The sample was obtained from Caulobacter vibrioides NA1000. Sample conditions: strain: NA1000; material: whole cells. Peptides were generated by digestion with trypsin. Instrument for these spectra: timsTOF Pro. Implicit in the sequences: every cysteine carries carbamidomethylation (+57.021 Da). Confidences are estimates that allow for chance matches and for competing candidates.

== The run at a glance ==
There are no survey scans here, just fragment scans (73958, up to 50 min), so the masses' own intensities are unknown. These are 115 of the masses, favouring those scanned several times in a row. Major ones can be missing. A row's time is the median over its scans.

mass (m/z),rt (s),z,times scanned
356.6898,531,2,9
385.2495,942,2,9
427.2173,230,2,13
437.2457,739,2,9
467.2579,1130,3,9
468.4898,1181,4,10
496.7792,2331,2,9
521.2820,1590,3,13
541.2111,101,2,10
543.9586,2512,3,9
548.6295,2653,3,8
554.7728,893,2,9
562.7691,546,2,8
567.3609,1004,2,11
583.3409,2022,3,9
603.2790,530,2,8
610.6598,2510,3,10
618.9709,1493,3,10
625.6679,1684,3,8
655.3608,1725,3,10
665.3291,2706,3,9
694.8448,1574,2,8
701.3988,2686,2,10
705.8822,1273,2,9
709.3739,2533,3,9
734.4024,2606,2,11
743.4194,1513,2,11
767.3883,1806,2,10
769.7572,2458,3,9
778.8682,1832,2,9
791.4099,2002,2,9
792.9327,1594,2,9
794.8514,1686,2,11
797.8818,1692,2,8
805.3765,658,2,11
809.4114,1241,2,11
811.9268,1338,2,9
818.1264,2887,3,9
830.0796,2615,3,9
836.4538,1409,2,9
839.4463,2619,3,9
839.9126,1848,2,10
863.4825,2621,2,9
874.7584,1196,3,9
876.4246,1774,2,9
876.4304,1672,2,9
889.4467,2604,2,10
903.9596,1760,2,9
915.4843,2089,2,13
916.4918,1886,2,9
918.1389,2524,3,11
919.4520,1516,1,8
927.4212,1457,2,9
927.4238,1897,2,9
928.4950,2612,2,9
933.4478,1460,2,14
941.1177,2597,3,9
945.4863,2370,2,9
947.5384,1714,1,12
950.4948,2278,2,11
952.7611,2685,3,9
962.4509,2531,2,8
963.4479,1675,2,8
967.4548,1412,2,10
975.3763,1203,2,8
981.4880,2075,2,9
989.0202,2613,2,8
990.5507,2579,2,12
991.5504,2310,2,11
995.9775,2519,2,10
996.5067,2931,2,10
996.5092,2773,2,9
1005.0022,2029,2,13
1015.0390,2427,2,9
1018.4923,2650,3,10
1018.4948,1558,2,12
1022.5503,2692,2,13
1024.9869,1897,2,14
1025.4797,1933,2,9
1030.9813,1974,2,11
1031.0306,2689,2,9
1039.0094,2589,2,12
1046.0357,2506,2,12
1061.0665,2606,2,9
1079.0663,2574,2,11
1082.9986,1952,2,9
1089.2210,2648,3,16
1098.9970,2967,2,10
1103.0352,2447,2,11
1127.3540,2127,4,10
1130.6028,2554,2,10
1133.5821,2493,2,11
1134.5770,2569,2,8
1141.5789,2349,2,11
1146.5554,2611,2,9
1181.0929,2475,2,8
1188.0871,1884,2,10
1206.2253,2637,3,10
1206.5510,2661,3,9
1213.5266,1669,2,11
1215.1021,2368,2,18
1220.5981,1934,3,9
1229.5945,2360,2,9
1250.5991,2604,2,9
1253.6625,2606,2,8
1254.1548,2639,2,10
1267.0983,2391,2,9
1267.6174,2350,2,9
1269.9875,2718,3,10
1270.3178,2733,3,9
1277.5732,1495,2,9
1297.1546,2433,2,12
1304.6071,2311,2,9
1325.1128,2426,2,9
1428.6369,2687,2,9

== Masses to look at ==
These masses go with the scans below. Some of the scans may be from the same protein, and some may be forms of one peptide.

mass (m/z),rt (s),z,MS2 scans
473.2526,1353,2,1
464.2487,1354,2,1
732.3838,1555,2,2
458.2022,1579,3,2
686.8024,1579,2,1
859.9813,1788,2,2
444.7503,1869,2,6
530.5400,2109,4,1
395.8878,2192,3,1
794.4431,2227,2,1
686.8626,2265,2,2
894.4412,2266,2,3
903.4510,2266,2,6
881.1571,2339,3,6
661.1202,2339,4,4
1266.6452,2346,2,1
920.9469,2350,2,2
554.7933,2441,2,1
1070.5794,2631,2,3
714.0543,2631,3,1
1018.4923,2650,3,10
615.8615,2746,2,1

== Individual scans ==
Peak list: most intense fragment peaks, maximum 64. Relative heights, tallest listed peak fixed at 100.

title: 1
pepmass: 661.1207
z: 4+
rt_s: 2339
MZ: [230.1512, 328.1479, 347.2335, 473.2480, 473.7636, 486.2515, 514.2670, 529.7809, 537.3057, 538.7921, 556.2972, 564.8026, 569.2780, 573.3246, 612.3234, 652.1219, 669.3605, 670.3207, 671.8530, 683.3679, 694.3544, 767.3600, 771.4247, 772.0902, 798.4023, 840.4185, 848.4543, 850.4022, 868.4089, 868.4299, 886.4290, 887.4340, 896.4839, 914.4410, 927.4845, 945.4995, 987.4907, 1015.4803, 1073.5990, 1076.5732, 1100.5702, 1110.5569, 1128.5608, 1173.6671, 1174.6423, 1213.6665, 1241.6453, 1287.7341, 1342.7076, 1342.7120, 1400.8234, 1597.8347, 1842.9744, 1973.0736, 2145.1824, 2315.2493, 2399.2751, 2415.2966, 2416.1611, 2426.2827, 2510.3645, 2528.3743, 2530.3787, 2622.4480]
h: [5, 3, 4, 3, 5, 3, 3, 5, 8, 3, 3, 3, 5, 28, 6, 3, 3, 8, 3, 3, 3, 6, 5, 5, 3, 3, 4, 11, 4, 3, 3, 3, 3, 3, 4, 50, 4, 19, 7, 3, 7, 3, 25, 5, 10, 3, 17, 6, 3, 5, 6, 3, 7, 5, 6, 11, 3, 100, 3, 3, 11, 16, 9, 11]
Putative peptide: LLTGERPEPTFLITKPFQPETVK - confident
Peak assignments: 230.1512 is internal TK, 328.1479 is internal EPT, 347.2335 is y(3), 473.2480 is y(8)++, 537.3057 is y(9)++, 538.7921 is b(10)-H2O++, 556.2972 is y(5)-NH3, 573.3246 is y(5), 612.3234 is b(11)-H2O++, 669.3605 is b(12)-NH3++, 683.3679 is y(6)-H2O, 772.0902 is y(20)+++, 848.4543 is y(7), 896.4839 is b(8), 927.4845 is y(8)-H2O, 945.4995 is y(8), 1073.5990 is y(9), 1076.5732 is b(10)-H2O, 1174.6423 is y(10), 1213.6665 is a(11), 1241.6453 is b(11), 1287.7341 is y(11), 1400.8234 is y(12), 2415.2966 is y(21), 2510.3645 is y(22)-H2O, 2528.3743 is y(22)

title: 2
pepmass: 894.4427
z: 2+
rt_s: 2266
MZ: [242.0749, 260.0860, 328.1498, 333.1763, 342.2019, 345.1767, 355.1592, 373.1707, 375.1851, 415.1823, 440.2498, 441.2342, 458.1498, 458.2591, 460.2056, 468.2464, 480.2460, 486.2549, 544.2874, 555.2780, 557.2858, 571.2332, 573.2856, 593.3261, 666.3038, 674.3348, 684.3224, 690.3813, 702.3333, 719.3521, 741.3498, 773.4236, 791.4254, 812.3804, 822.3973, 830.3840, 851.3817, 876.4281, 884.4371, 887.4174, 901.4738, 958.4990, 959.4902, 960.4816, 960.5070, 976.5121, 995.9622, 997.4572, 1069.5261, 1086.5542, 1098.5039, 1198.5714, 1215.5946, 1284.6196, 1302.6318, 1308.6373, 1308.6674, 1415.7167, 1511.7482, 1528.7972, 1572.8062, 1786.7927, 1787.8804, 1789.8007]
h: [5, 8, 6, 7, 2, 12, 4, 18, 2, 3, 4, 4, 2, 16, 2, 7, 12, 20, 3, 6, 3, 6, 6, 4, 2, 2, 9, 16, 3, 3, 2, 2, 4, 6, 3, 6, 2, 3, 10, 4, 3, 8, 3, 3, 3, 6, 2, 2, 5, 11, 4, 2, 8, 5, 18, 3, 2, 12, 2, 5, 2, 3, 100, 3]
Putative peptide: GSDLLSEQGQT(-h2o)PLFDAK - likely
Peak assignments: 242.0749 is b(3)-H2O, 260.0860 is b(3), 333.1763 is y(3), 342.2019 is internal DLL, 345.1767 is a(4), 355.1592 is b(4)-H2O, 373.1707 is b(4), 458.2591 is a(5), 468.2464 is b(5)-H2O, 480.2460 is y(4), 486.2549 is b(5), 555.2780 is b(6)-H2O, 573.2856 is b(6), 593.3261 is y(5), 674.3348 is a(7), 684.3224 is b(7)-H2O, 690.3813 is y(6), 702.3333 is b(7), 773.4236 is y(7), 812.3804 is b(8)-H2O, 830.3840 is b(8), 884.4371 is y(8)-NH3, 887.4174 is b(9), 901.4738 is y(8), 958.4990 is y(9), 997.4572 is b(10)-H2O, 1069.5261 is y(10)-NH3, 1086.5542 is y(10), 1098.5039 is b(11), 1198.5714 is y(11)-NH3, 1215.5946 is y(11), 1284.6196 is y(12)-H2O, 1302.6318 is y(12), 1308.6373 is b(13), 1415.7167 is y(13), 1528.7972 is y(14), 1787.8804 is parent

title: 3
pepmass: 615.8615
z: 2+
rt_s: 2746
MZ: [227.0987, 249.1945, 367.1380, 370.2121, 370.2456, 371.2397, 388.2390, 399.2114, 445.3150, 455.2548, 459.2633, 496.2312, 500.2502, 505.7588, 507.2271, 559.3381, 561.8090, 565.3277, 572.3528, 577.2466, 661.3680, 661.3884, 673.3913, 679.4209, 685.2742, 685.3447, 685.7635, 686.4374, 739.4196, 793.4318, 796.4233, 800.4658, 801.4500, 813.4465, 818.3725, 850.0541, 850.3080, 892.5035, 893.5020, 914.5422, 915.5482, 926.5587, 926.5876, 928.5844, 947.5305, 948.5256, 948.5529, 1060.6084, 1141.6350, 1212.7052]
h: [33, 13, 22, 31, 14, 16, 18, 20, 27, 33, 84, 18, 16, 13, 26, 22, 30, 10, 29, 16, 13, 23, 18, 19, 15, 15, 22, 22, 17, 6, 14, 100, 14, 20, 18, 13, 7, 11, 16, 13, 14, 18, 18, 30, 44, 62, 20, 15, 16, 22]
Putative peptide: AVLFDLLANVR - confident
Peak assignments: 459.2633 is y(4), 572.3528 is y(5), 800.4658 is y(7), 947.5305 is y(8), 1060.6084 is y(9)

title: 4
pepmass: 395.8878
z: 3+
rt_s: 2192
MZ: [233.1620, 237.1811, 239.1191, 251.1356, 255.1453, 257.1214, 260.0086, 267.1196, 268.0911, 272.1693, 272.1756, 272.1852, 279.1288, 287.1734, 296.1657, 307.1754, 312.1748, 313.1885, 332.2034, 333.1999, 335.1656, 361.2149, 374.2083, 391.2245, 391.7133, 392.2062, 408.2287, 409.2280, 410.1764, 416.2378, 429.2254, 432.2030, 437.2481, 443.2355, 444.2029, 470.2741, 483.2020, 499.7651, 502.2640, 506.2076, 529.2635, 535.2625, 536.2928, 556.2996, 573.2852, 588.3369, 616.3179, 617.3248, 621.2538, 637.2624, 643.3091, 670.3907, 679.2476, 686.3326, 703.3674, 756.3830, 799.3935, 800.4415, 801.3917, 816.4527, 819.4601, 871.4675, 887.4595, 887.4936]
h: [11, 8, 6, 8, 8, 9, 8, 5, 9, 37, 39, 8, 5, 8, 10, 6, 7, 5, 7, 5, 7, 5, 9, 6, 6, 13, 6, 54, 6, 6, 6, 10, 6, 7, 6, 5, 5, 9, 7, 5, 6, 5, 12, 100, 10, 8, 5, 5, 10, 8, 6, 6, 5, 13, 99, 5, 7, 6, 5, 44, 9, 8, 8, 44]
Putative peptide: IGQALFFHPR - confident
Peak assignments: 255.1453 is y(2)-NH3, 272.1693 is y(2), 313.1885 is internal QAL, 392.2062 is y(3)-NH3, 408.2287 is internal LFF, 409.2280 is y(3), 432.2030 is internal FFH, 499.7651 is y(8)-NH3++, 556.2996 is y(4), 686.3326 is y(5)-NH3, 703.3674 is y(5), 816.4527 is y(6), 887.4936 is y(7)

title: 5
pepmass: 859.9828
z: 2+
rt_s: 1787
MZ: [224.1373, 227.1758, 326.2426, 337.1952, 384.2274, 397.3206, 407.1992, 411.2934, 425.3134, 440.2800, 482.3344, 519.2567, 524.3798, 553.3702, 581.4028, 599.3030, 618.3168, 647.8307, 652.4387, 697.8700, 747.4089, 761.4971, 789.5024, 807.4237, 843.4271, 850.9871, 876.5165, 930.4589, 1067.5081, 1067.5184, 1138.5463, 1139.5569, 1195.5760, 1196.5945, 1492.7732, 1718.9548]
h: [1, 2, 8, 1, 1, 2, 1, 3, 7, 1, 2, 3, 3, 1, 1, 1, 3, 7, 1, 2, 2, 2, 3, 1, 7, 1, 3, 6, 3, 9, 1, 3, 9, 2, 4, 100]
Putative peptide: IIVVVGAHSPQVGESAR - confident
Peak assignments: 227.1758 is b(2), 326.2426 is b(3), 411.2934 is internal IVVV, 425.3134 is b(4), 519.2567 is y(5), 524.3798 is b(5), 581.4028 is b(6), 618.3168 is y(6), 647.8307 is y(13)++, 652.4387 is b(7), 761.4971 is a(8), 789.5024 is b(8), 843.4271 is y(8), 850.9871 is parent-H2O++, 876.5165 is b(9), 930.4589 is y(9), 1067.5184 is y(10), 1138.5463 is y(11), 1195.5760 is y(12), 1492.7732 is y(15), 1718.9548 is parent

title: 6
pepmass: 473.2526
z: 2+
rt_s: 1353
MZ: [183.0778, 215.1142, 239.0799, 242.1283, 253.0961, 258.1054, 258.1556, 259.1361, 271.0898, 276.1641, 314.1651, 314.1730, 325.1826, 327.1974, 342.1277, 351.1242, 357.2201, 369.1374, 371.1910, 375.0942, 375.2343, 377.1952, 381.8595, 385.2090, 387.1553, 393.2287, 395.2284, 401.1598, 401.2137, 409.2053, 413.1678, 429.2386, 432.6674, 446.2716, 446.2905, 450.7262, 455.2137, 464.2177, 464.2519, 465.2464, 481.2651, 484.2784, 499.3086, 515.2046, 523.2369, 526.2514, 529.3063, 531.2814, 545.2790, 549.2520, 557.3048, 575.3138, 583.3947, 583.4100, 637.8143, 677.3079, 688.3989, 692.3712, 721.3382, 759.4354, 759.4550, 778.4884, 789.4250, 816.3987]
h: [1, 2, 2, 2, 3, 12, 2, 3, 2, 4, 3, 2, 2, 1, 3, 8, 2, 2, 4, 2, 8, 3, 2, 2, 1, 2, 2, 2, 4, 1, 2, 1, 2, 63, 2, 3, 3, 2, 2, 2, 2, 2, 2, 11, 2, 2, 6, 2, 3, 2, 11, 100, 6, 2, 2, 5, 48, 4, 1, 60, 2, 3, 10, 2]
Putative peptide: GEALEAVTR - confident
Peak assignments: 258.1054 is b(3), 258.1556 is y(2)-H2O, 259.1361 is y(2)-NH3, 276.1641 is y(2), 314.1730 is internal EAL, 357.2201 is y(3)-H2O, 371.1910 is b(4), 375.2343 is y(3), 385.2090 is internal ALEA, 446.2716 is y(4), 464.2519 is parent-H2O++, 557.3048 is y(5)-H2O, 575.3138 is y(5), 688.3989 is y(6), 759.4354 is y(7)

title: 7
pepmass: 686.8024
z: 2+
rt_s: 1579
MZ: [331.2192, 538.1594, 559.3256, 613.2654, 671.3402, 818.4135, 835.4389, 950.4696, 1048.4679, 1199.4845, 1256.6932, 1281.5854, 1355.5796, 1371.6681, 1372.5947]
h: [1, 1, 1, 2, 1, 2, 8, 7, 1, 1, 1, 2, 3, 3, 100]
Putative peptide: FCDDFEVERR - confident
Peak assignments: 331.2192 is y(2), 538.1594 is b(4), 559.3256 is y(4), 613.2654 is y(9)++, 671.3402 is y(5)-NH3, 818.4135 is y(6)-NH3, 835.4389 is y(6), 950.4696 is y(7), 1048.4679 is y(8)-NH3, 1372.5947 is parent

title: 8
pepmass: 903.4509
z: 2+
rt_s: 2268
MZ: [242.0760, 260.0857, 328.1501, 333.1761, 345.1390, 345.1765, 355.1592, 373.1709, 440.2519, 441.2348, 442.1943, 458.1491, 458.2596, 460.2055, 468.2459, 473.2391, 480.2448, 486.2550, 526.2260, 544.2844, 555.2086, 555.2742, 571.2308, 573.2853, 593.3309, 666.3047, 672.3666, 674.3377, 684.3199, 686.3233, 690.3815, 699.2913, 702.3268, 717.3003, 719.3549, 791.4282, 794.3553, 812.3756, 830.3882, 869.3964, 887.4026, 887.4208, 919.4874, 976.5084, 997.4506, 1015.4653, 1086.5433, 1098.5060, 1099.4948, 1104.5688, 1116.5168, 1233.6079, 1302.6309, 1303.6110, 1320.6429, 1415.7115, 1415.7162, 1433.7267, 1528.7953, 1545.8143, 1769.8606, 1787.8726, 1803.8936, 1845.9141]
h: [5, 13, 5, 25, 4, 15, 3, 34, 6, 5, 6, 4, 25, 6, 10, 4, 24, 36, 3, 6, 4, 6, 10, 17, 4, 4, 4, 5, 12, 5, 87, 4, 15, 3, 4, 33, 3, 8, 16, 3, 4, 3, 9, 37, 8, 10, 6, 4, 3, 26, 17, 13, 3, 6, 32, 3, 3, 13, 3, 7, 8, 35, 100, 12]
Putative peptide: GSDLLSEQGQTPLFDAK - confident
Peak assignments: 242.0760 is b(3)-H2O, 260.0857 is b(3), 333.1761 is y(3), 345.1390 is internal SEQ, 345.1765 is a(4), 355.1592 is b(4)-H2O, 373.1709 is b(4), 440.2519 is internal QTPL, 458.2596 is a(5), 468.2459 is b(5)-H2O, 473.2391 is internal PLFD, 480.2448 is y(4), 486.2550 is b(5), 555.2742 is b(6)-H2O, 573.2853 is b(6), 593.3309 is y(5), 672.3666 is y(6)-H2O, 674.3377 is a(7), 684.3199 is b(7)-H2O, 690.3815 is y(6), 702.3268 is b(7), 791.4282 is y(7), 812.3756 is b(8)-H2O, 830.3882 is b(8), 869.3964 is b(9)-H2O, 887.4026 is b(9), 919.4874 is y(8), 976.5084 is y(9), 997.4506 is b(10)-H2O, 1015.4653 is b(10), 1098.5060 is b(11)-H2O, 1099.4948 is b(11)-NH3, 1104.5688 is y(10), 1116.5168 is b(11), 1233.6079 is y(11), 1302.6309 is y(12)-H2O, 1303.6110 is y(12)-NH3, 1320.6429 is y(12), 1415.7162 is y(13)-H2O, 1433.7267 is y(13), 1528.7953 is y(14)-H2O

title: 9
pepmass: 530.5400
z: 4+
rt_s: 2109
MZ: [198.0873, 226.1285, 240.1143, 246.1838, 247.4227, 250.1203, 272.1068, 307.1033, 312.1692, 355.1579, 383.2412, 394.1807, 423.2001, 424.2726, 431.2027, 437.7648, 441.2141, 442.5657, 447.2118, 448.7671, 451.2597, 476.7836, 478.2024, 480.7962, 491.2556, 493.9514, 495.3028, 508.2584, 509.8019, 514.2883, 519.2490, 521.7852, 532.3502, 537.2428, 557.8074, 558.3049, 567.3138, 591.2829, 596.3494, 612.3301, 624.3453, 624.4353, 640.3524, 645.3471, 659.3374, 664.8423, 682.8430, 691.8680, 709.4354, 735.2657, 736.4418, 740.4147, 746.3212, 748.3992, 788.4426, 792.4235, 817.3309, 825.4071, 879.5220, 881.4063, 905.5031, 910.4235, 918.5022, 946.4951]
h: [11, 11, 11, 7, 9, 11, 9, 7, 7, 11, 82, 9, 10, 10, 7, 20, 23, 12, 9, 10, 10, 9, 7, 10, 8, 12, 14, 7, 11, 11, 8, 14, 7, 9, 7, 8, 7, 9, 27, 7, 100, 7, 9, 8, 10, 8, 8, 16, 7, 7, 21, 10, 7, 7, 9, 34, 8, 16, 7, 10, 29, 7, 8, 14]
Putative peptide: LRPGAEIGPDAHIGNFVEVK - probable
Peak assignments: 246.1838 is y(2), 355.1579 is internal PGAE, 424.2726 is b(4), 442.5657 is y(12)+++, 495.3028 is b(5), 521.7852 is y(9)++, 596.3494 is a(6), 624.3453 is b(6), 682.8430 is y(13)-H2O++, 748.3992 is y(14)++, 792.4235 is y(7), 905.5031 is y(8)

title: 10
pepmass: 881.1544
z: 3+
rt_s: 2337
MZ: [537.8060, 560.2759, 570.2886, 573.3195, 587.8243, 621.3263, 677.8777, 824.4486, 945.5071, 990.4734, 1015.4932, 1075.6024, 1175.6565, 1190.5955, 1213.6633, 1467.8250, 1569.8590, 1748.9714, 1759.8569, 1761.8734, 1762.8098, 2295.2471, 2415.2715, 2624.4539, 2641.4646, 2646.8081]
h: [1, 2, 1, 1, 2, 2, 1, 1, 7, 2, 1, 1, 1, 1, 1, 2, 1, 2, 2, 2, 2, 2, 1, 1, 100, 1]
Same neutral mass as scan 1, at another charge and at about the same time. Recurring here: that scan's y(5), y(8) and y(21).
Putative peptide: LLTGERPEPTFLITKPFQPETVK - probable
Peak assignments: 573.3195 is y(5), 587.8243 is y(10)++, 621.3263 is b(11)++, 677.8777 is b(12)++, 945.5071 is y(8), 1467.8250 is b(13), 2295.2471 is b(20), 2415.2715 is y(21), 2641.4646 is parent

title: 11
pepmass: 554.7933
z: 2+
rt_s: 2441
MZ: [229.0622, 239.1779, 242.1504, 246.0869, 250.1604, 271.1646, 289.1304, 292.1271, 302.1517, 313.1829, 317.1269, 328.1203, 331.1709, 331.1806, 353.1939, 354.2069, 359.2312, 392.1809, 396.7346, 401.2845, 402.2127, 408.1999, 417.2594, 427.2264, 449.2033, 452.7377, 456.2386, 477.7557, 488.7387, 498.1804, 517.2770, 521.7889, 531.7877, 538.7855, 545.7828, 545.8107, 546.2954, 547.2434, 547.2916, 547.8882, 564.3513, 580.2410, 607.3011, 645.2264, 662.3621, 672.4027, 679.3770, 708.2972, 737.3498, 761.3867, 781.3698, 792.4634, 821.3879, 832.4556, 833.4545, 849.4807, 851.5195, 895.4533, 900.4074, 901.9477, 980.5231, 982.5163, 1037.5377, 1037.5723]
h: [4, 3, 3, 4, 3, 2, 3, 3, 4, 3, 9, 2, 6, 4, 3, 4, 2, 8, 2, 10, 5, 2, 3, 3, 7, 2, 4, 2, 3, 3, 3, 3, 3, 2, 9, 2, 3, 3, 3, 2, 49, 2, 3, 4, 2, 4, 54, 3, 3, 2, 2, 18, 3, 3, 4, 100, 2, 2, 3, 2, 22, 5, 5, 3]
Putative peptide: AGMGLDYLLR - confident
Peak assignments: 289.1304 is a(4), 302.1517 is internal MGL, 317.1269 is b(4), 392.1809 is internal LDY, 396.7346 is y(6)++, 401.2845 is y(3), 449.2033 is internal GLDY, 545.7828 is parent-H2O++, 564.3513 is y(4), 679.3770 is y(5), 708.2972 is b(7), 792.4634 is y(6), 821.3879 is b(8), 832.4556 is y(7)-NH3, 849.4807 is y(7), 980.5231 is y(8), 1037.5377 is y(9)

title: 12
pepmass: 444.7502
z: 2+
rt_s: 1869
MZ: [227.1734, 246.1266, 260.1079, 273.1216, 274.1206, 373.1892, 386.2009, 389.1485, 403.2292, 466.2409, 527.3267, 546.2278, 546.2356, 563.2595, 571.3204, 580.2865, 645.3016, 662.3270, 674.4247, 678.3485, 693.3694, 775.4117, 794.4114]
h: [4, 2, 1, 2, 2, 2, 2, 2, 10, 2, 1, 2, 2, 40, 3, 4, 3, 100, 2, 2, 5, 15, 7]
Putative peptide: LIVCIDR - confident
Peak assignments: 227.1734 is b(2), 246.1266 is internal CI-CO, 260.1079 is internal VC, 273.1216 is y(2)-NH3, 274.1206 is internal CI, 373.1892 is internal IVC, 386.2009 is y(3)-NH3, 389.1485 is internal CID, 403.2292 is y(3), 546.2356 is y(4)-NH3, 563.2595 is y(4), 645.3016 is y(5)-NH3, 662.3270 is y(5), 775.4117 is y(6)

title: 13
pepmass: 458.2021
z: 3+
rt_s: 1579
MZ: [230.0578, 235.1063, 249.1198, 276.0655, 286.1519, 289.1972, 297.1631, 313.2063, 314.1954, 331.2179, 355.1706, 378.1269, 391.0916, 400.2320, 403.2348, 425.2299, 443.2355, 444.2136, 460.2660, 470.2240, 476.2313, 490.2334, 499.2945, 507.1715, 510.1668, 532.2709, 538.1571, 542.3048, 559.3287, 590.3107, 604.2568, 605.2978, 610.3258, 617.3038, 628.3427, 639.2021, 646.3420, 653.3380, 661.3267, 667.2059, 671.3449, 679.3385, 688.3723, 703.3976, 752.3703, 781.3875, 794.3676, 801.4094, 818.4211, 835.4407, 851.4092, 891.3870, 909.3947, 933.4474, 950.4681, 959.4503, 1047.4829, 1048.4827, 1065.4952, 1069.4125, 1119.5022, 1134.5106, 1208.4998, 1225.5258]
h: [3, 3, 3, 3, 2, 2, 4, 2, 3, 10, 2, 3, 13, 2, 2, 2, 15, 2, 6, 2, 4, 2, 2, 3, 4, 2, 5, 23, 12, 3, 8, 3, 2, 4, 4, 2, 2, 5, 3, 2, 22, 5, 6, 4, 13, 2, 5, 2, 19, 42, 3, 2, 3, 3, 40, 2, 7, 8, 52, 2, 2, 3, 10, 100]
The same neutral mass as scan 7, at another charge and at about the same time. Shared peaks include that scan's b(4), y(2), y(4), y(6) and y(7).
Putative peptide: FCDDFEVERR - confident
Peak assignments: 276.0655 is internal CD, 286.1519 is internal ER, 313.2063 is y(2)-H2O, 314.1954 is y(2)-NH3, 331.2179 is y(2), 378.1269 is internal DDF, 391.0916 is internal CDD, 443.2355 is y(3)-NH3, 460.2660 is y(3), 507.1715 is internal DDFE, 510.1668 is a(4), 538.1571 is b(4), 542.3048 is y(4)-NH3, 559.3287 is y(4), 604.2568 is y(9)-H2O++, 671.3449 is y(5)-NH3, 688.3723 is y(5), 818.4211 is y(6)-NH3, 835.4407 is y(6), 933.4474 is y(7)-NH3, 950.4681 is y(7), 1047.4829 is y(8)-H2O, 1048.4827 is y(8)-H2O isotope, 1065.4952 is y(8), 1208.4998 is y(9)-NH3, 1225.5258 is y(9)

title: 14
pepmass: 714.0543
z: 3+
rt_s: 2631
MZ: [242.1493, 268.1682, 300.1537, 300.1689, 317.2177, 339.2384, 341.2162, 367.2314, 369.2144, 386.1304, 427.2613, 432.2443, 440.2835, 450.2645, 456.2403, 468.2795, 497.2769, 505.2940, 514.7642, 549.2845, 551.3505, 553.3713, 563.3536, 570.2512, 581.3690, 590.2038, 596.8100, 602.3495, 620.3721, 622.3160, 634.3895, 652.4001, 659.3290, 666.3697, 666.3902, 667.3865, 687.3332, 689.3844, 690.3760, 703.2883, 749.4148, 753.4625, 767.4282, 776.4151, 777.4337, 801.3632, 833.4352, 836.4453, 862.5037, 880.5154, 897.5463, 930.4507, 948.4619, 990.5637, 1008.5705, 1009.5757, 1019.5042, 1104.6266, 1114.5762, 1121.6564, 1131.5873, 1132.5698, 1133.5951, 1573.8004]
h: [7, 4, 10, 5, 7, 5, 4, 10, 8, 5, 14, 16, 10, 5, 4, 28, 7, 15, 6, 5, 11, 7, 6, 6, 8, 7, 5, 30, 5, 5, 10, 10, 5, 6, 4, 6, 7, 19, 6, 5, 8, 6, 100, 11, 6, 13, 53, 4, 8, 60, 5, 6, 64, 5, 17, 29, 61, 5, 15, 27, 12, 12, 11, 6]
Putative peptide: TPGLVLADIQLADGSSGIDAVK - confident
Peak assignments: 242.1493 is internal IQ, 300.1537 is internal LAD, 317.2177 is y(3), 341.2162 is a(4), 367.2314 is internal PGLV, 369.2144 is b(4), 432.2443 is y(4), 440.2835 is a(5), 450.2645 is b(5)-H2O, 468.2795 is b(5), 551.3505 is internal PGLVLA, 553.3713 is a(6), 563.3536 is b(6)-H2O, 581.3690 is b(6), 602.3495 is y(6), 622.3160 is y(13)-NH3++, 634.3895 is b(7)-H2O, 652.4001 is b(7), 689.3844 is y(7), 749.4148 is b(8)-H2O, 767.4282 is b(8), 776.4151 is y(8), 833.4352 is y(9), 862.5037 is b(9)-H2O, 880.5154 is b(9), 930.4507 is y(10)-H2O, 948.4619 is y(10), 990.5637 is b(10)-H2O, 1008.5705 is b(10), 1019.5042 is y(11), 1104.6266 is b(11)-NH3, 1114.5762 is y(12)-H2O, 1121.6564 is b(11), 1132.5698 is y(12)

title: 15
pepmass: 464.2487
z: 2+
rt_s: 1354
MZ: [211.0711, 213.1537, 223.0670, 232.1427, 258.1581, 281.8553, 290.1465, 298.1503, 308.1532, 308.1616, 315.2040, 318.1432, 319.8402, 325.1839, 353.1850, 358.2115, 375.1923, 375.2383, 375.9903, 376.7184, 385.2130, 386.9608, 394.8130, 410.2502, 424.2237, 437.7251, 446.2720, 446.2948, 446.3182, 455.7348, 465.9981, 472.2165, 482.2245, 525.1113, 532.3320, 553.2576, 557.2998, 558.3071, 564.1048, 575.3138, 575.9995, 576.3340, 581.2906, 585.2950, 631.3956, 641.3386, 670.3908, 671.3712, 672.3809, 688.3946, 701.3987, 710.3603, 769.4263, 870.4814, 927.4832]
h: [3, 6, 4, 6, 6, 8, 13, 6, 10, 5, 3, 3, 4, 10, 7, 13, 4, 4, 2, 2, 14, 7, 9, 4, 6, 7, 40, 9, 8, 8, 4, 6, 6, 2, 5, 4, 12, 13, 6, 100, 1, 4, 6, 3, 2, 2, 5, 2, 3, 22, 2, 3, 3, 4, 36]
Against scan 6, this peptide measures about 18.01 Da lighter. The peaks in common include scan 6's y(3), y(4), y(5) and y(6). Moved by the same mass: scan 6's b(4) to 353.1850.
Putative peptide: GE(-h2o)ALEAVTR - probable
Peak assignments: 258.1581 is y(2)-H2O, 353.1850 is b(4), 358.2115 is y(3)-NH3, 375.2383 is y(3), 446.2720 is y(4), 455.7348 is parent-NH3++, 482.2245 is b(5), 553.2576 is b(6), 557.2998 is y(5)-H2O, 575.3138 is y(5), 670.3908 is y(6)-H2O, 671.3712 is y(6)-NH3, 688.3946 is y(6), 870.4814 is y(8), 927.4832 is parent

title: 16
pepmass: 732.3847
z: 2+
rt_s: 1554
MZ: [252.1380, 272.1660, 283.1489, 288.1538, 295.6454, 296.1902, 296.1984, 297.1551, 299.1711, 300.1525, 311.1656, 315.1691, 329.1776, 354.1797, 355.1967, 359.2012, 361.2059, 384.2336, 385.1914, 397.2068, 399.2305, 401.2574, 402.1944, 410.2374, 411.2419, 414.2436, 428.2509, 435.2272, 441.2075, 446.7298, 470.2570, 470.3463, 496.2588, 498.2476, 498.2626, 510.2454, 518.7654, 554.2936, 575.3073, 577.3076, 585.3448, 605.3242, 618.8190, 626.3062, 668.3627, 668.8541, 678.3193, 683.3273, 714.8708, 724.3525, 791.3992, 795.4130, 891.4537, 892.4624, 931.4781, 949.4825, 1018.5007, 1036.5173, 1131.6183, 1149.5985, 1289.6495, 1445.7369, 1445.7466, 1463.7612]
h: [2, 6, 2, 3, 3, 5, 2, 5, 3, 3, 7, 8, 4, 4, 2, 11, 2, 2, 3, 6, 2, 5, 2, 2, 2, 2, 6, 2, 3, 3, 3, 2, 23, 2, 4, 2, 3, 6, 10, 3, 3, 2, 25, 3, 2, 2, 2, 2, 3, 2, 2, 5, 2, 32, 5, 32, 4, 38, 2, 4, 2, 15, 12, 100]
Putative peptide: GAVSLSGPGLEHSPR - confident
Peak assignments: 288.1538 is internal SLS, 297.1551 is b(4)-H2O, 315.1691 is b(4), 355.1967 is internal LSGP, 359.2012 is y(3), 397.2068 is internal PGLE, 410.2374 is b(5)-H2O, 428.2509 is b(5), 446.7298 is y(8)++, 496.2588 is y(4), 510.2454 is y(10)-NH3++, 518.7654 is y(10)++, 554.2936 is b(7)-H2O, 575.3073 is y(11)++, 618.8190 is y(12)++, 668.3627 is y(13)++, 795.4130 is y(7), 892.4624 is y(8), 931.4781 is y(9)-H2O, 949.4825 is y(9), 1018.5007 is y(10)-H2O, 1036.5173 is y(10), 1149.5985 is y(11), 1289.6495 is b(14), 1463.7612 is parent

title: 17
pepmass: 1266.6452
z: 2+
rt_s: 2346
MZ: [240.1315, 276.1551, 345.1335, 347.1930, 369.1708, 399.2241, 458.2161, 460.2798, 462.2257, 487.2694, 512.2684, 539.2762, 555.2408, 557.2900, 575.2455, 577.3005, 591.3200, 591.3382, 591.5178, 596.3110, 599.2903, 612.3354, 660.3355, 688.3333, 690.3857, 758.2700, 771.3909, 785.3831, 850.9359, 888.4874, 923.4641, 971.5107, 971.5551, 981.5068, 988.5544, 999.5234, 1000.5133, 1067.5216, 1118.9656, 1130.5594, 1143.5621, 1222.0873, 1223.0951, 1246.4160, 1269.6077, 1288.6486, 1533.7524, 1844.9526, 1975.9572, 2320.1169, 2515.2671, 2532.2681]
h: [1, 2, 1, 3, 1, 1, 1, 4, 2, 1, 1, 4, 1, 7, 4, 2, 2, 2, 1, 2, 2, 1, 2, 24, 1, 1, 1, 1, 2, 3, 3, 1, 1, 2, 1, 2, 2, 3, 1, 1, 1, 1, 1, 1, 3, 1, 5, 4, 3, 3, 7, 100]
Putative peptide: VIDASAMPTITSGNTNAPTVMIAEK - probable
Peak assignments: 276.1551 is y(2), 347.1930 is y(3), 399.2241 is b(4), 460.2798 is y(4), 539.2762 is b(6)-H2O, 557.2900 is b(6), 591.3200 is y(5), 660.3355 is a(7), 688.3333 is b(7), 690.3857 is y(6), 785.3831 is b(8), 888.4874 is y(8), 981.5068 is b(10)-H2O, 999.5234 is b(10), 1067.5216 is y(21)++, 1288.6486 is y(12), 1533.7524 is y(15), 1844.9526 is y(18), 1975.9572 is y(19), 2320.1169 is y(23), 2532.2681 is parent

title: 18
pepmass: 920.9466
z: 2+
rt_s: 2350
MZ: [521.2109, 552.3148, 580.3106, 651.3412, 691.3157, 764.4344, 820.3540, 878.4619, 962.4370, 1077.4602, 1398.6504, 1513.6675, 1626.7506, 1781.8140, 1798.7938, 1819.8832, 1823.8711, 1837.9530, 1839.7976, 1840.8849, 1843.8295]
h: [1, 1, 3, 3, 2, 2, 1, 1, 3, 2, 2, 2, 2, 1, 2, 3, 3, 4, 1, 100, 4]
Putative peptide: TLLDHAIDAAEGLGCER - confident
Peak assignments: 521.2109 is y(4), 552.3148 is a(5), 580.3106 is b(5), 651.3412 is b(6), 691.3157 is y(6), 764.4344 is b(7), 820.3540 is y(7), 962.4370 is y(9), 1077.4602 is y(10), 1398.6504 is y(13), 1513.6675 is y(14), 1626.7506 is y(15), 1840.8849 is parent

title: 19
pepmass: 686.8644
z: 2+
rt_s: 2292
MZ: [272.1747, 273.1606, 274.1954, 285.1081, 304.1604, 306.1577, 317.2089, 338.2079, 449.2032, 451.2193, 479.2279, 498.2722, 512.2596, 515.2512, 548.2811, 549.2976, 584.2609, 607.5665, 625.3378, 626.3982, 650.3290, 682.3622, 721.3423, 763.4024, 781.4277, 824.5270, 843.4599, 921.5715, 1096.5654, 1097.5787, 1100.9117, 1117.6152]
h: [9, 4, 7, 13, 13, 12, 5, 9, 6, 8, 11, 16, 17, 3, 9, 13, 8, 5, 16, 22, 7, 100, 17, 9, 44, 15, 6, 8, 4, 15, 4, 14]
Putative peptide: YLTDVVGLAHER - confident
Peak assignments: 304.1604 is y(2), 498.2722 is y(9)++, 512.2596 is y(4), 625.3378 is y(5), 682.3622 is y(6), 781.4277 is y(7), 843.4599 is b(8)-H2O, 1096.5654 is y(10)

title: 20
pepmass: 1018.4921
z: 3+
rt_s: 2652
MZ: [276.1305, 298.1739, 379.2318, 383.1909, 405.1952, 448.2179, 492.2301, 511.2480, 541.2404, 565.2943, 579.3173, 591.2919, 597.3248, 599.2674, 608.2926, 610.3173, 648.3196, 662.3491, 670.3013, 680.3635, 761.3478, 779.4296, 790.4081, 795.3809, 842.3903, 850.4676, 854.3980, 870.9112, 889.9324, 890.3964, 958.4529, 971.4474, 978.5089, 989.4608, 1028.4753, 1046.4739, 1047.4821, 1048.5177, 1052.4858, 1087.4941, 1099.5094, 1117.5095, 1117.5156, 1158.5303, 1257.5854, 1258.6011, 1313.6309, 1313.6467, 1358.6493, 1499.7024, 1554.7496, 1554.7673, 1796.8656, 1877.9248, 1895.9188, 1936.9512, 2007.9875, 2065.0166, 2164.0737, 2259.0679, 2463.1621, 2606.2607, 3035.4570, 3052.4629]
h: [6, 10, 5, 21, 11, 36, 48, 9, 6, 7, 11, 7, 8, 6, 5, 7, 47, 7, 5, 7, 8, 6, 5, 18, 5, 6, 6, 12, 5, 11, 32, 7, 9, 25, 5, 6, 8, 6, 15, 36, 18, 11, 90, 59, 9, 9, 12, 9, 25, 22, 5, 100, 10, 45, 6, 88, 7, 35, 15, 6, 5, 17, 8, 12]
Putative peptide: ATFQPTDEVGAPVGEPVTVAEYFGVSEEK - confident
Peak assignments: 298.1739 is internal PVT, 383.1909 is internal PVGE, 405.1952 is y(3), 448.2179 is b(4), 492.2301 is y(4), 579.3173 is internal PVGEPV, 591.2919 is y(5), 597.3248 is internal PVTVAE, 599.2674 is internal PTDEVG, 648.3196 is y(6), 761.3478 is b(7), 795.3809 is y(7), 870.9112 is y(16)++, 890.3964 is b(8), 958.4529 is y(8), 971.4474 is b(9)-H2O, 989.4608 is b(9), 1028.4753 is b(10)-H2O, 1046.4739 is b(10), 1087.4941 is y(9), 1099.5094 is b(11)-H2O, 1117.5156 is b(11), 1158.5303 is y(10), 1257.5854 is y(11), 1313.6309 is b(13), 1358.6493 is y(12), 1499.7024 is b(15), 1554.7673 is y(14), 1796.8656 is b(18), 1877.9248 is b(19)-H2O, 1895.9188 is b(19), 1936.9512 is y(18), 2007.9875 is y(19), 2065.0166 is y(20), 2164.0737 is y(21), 2259.0679 is b(22), 2463.1621 is b(24), 2606.2607 is y(25)

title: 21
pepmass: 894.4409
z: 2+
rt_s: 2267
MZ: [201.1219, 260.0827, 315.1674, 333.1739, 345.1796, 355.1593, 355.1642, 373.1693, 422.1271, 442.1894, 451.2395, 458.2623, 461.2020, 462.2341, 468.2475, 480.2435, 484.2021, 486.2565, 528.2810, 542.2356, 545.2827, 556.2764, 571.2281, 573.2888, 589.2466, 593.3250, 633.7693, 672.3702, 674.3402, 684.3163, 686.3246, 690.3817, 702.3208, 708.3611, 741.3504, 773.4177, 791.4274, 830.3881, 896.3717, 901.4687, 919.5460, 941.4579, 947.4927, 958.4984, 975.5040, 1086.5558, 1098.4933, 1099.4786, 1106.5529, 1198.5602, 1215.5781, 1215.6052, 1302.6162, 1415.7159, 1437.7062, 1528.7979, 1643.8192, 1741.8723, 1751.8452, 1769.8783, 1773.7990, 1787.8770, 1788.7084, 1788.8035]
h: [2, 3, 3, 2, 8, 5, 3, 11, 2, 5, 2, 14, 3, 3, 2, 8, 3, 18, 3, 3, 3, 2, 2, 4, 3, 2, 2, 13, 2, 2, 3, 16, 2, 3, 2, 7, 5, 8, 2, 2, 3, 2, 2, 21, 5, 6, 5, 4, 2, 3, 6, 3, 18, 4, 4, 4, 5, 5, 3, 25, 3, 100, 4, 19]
Relative to scan 8, this peptide measures about 18.02 Da lighter. Recurring here: that scan's b(5), b(6), b(7), b(8), y(3), y(4), y(5) and y(6). Moved by the same mass: scan 8's b(11) to 1098.4933, y(7) to 773.4177, y(8) to 901.4687, y(9) to 958.4984, y(10) to 1086.5558.
Putative peptide: GSDLLSEQGQT(-h2o)PLFDAK - likely
Peak assignments: 201.1219 is y(2)-NH3, 260.0827 is b(3), 315.1674 is y(3)-H2O, 333.1739 is y(3), 355.1593 is b(4)-H2O, 373.1693 is b(4), 451.2395 is y(8)++, 458.2623 is a(5), 462.2341 is y(4)-H2O, 468.2475 is b(5)-H2O, 480.2435 is y(4), 486.2565 is b(5), 573.2888 is b(6), 593.3250 is y(5), 672.3702 is y(6)-H2O, 684.3163 is b(7)-H2O, 690.3817 is y(6), 702.3208 is b(7), 708.3611 is y(13)++, 773.4177 is y(7), 830.3881 is b(8), 901.4687 is y(8), 941.4579 is y(9)-NH3, 958.4984 is y(9), 1086.5558 is y(10), 1098.4933 is b(11), 1198.5602 is y(11)-NH3, 1215.6052 is y(11), 1302.6162 is y(12), 1415.7159 is y(13), 1437.7062 is b(14)-H2O, 1528.7979 is y(14), 1643.8192 is y(15), 1787.8770 is parent

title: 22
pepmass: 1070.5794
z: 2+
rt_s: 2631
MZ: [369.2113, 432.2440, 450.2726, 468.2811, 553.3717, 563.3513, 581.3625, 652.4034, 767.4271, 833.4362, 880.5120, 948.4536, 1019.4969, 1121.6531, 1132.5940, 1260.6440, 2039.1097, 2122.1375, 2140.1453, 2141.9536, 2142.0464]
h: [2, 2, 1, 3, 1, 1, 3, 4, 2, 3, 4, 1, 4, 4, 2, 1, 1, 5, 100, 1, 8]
Same neutral mass as scan 14, in a different charge state and at about the same time. The peaks in common include that scan's b(8), b(9), b(11), y(4), y(9), y(10), y(11) and y(12).
Putative peptide: TPGLVLADIQLADGSSGIDAVK - confident
Peak assignments: 369.2113 is b(4), 432.2440 is y(4), 450.2726 is b(5)-H2O, 468.2811 is b(5), 553.3717 is a(6), 563.3513 is b(6)-H2O, 581.3625 is b(6), 652.4034 is b(7), 767.4271 is b(8), 833.4362 is y(9), 880.5120 is b(9), 948.4536 is y(10), 1019.4969 is y(11), 1121.6531 is b(11), 1132.5940 is y(12), 1260.6440 is y(13), 2039.1097 is y(21), 2140.1453 is parent

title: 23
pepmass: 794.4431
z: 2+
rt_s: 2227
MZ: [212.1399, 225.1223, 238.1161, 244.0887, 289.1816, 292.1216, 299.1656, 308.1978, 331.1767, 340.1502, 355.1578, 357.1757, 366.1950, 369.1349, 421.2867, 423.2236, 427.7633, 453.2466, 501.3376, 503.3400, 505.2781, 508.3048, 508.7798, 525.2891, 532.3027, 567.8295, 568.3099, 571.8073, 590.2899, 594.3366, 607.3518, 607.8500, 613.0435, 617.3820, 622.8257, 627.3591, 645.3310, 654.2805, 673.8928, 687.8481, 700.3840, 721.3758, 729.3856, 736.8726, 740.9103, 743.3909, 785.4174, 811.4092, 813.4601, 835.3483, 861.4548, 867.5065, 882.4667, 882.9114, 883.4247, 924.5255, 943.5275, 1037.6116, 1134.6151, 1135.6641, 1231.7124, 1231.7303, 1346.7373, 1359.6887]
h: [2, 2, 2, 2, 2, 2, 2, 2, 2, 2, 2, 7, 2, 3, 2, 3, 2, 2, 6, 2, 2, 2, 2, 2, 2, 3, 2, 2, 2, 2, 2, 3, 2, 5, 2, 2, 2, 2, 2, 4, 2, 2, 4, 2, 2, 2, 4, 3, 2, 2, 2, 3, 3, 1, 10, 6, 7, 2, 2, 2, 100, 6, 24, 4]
Putative peptide: IQDPPLGTGHAVLAAK - confident
Peak assignments: 225.1223 is b(2)-NH3, 289.1816 is y(3), 308.1978 is internal PPL, 340.1502 is b(3)-NH3, 357.1757 is b(3), 423.2236 is internal DPPL, 501.3376 is y(5), 567.8295 is y(12)++, 607.3518 is y(13)-H2O++, 607.8500 is y(13)-NH3++, 721.3758 is b(7), 729.3856 is y(15)-NH3++, 861.4548 is b(9)-H2O, 867.5065 is y(9), 924.5255 is y(10), 1037.6116 is y(11), 1231.7124 is y(13), 1346.7373 is y(14)

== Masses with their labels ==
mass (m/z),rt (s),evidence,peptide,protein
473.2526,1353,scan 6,GEALEAVTR,phyR
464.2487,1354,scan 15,GE(-h2o)ALEAVTR,phyR
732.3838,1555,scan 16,GAVSLSGPGLEHSPR,GMC family oxidoreductase (A0A0H3C713)
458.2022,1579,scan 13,FCDDFEVERR,SapC surface layer protein (A0A0H3C4Q7)
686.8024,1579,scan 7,FCDDFEVERR,SapC surface layer protein (A0A0H3C4Q7)
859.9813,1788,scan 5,IIVVVGAHSPQVGESAR,glmU
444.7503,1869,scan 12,LIVCIDR,SapC surface layer protein (A0A0H3C4Q7)
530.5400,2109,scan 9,LRPGAEIGPDAHIGNFVEVK,glmU
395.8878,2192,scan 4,IGQALFFHPR,phyR
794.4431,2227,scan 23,IQDPPLGTGHAVLAAK,glmU
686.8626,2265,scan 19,YLTDVVGLAHER,glmU
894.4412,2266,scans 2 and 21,GSDLLSEQGQT(-h2o)PLFDAK (uncertain),"SapC surface layer protein (A0A0H3C4Q7), if the peptide is right"
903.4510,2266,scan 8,GSDLLSEQGQTPLFDAK,SapC surface layer protein (A0A0H3C4Q7)
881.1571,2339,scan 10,LLTGERPEPTFLITKPFQPETVK,phyR
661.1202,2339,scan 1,LLTGERPEPTFLITKPFQPETVK,phyR
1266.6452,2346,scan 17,VIDASAMPTITSGNTNAPTVMIAEK,GMC family oxidoreductase (A0A0H3C713)
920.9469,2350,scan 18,TLLDHAIDAAEGLGCER,glmU
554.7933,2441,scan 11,AGMGLDYLLR,GMC family oxidoreductase (A0A0H3C713)
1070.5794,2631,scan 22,TPGLVLADIQLADGSSGIDAVK,phyR
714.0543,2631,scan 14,TPGLVLADIQLADGSSGIDAVK,phyR
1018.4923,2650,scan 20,ATFQPTDEVGAPVGEPVTVAEYFGVSEEK,SapC surface layer protein (A0A0H3C4Q7)
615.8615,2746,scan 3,AVLFDLLANVR,glmU

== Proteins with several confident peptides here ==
- Scans 1, 4, 6, 10, 14, 15 and 22: 4 peptides of Anti-anti sigma factor/receiver protein PhyR (phyR, A0A0H3CBZ6). These scans cover residues 175-183, 185-206, 226-248 and 251-260 of its 266 residues.
- Scans 3, 5, 9, 18, 19 and 23: 6 peptides of Bifunctional protein GlmU (glmU, B8GYT1). These scans cover residues 40-73, 83-98, 189-199, 208-219 and 325-344 of its 462 residues.
- Scans 7, 8, 12, 13 and 20: 4 peptides of SapC surface layer protein (CCNA_00215, A0A0H3C4Q7). These scans cover residues 120-143, 156-165 and 185-213 of its 262 residues. Scans 2 and 21 may belong here too.
- Scans 11, 16 and 17: 3 peptides of GMC family oxidoreductase (CCNA_01337, A0A0H3C713). These scans cover residues 326-335, 397-411 and 506-530 of its 540 residues.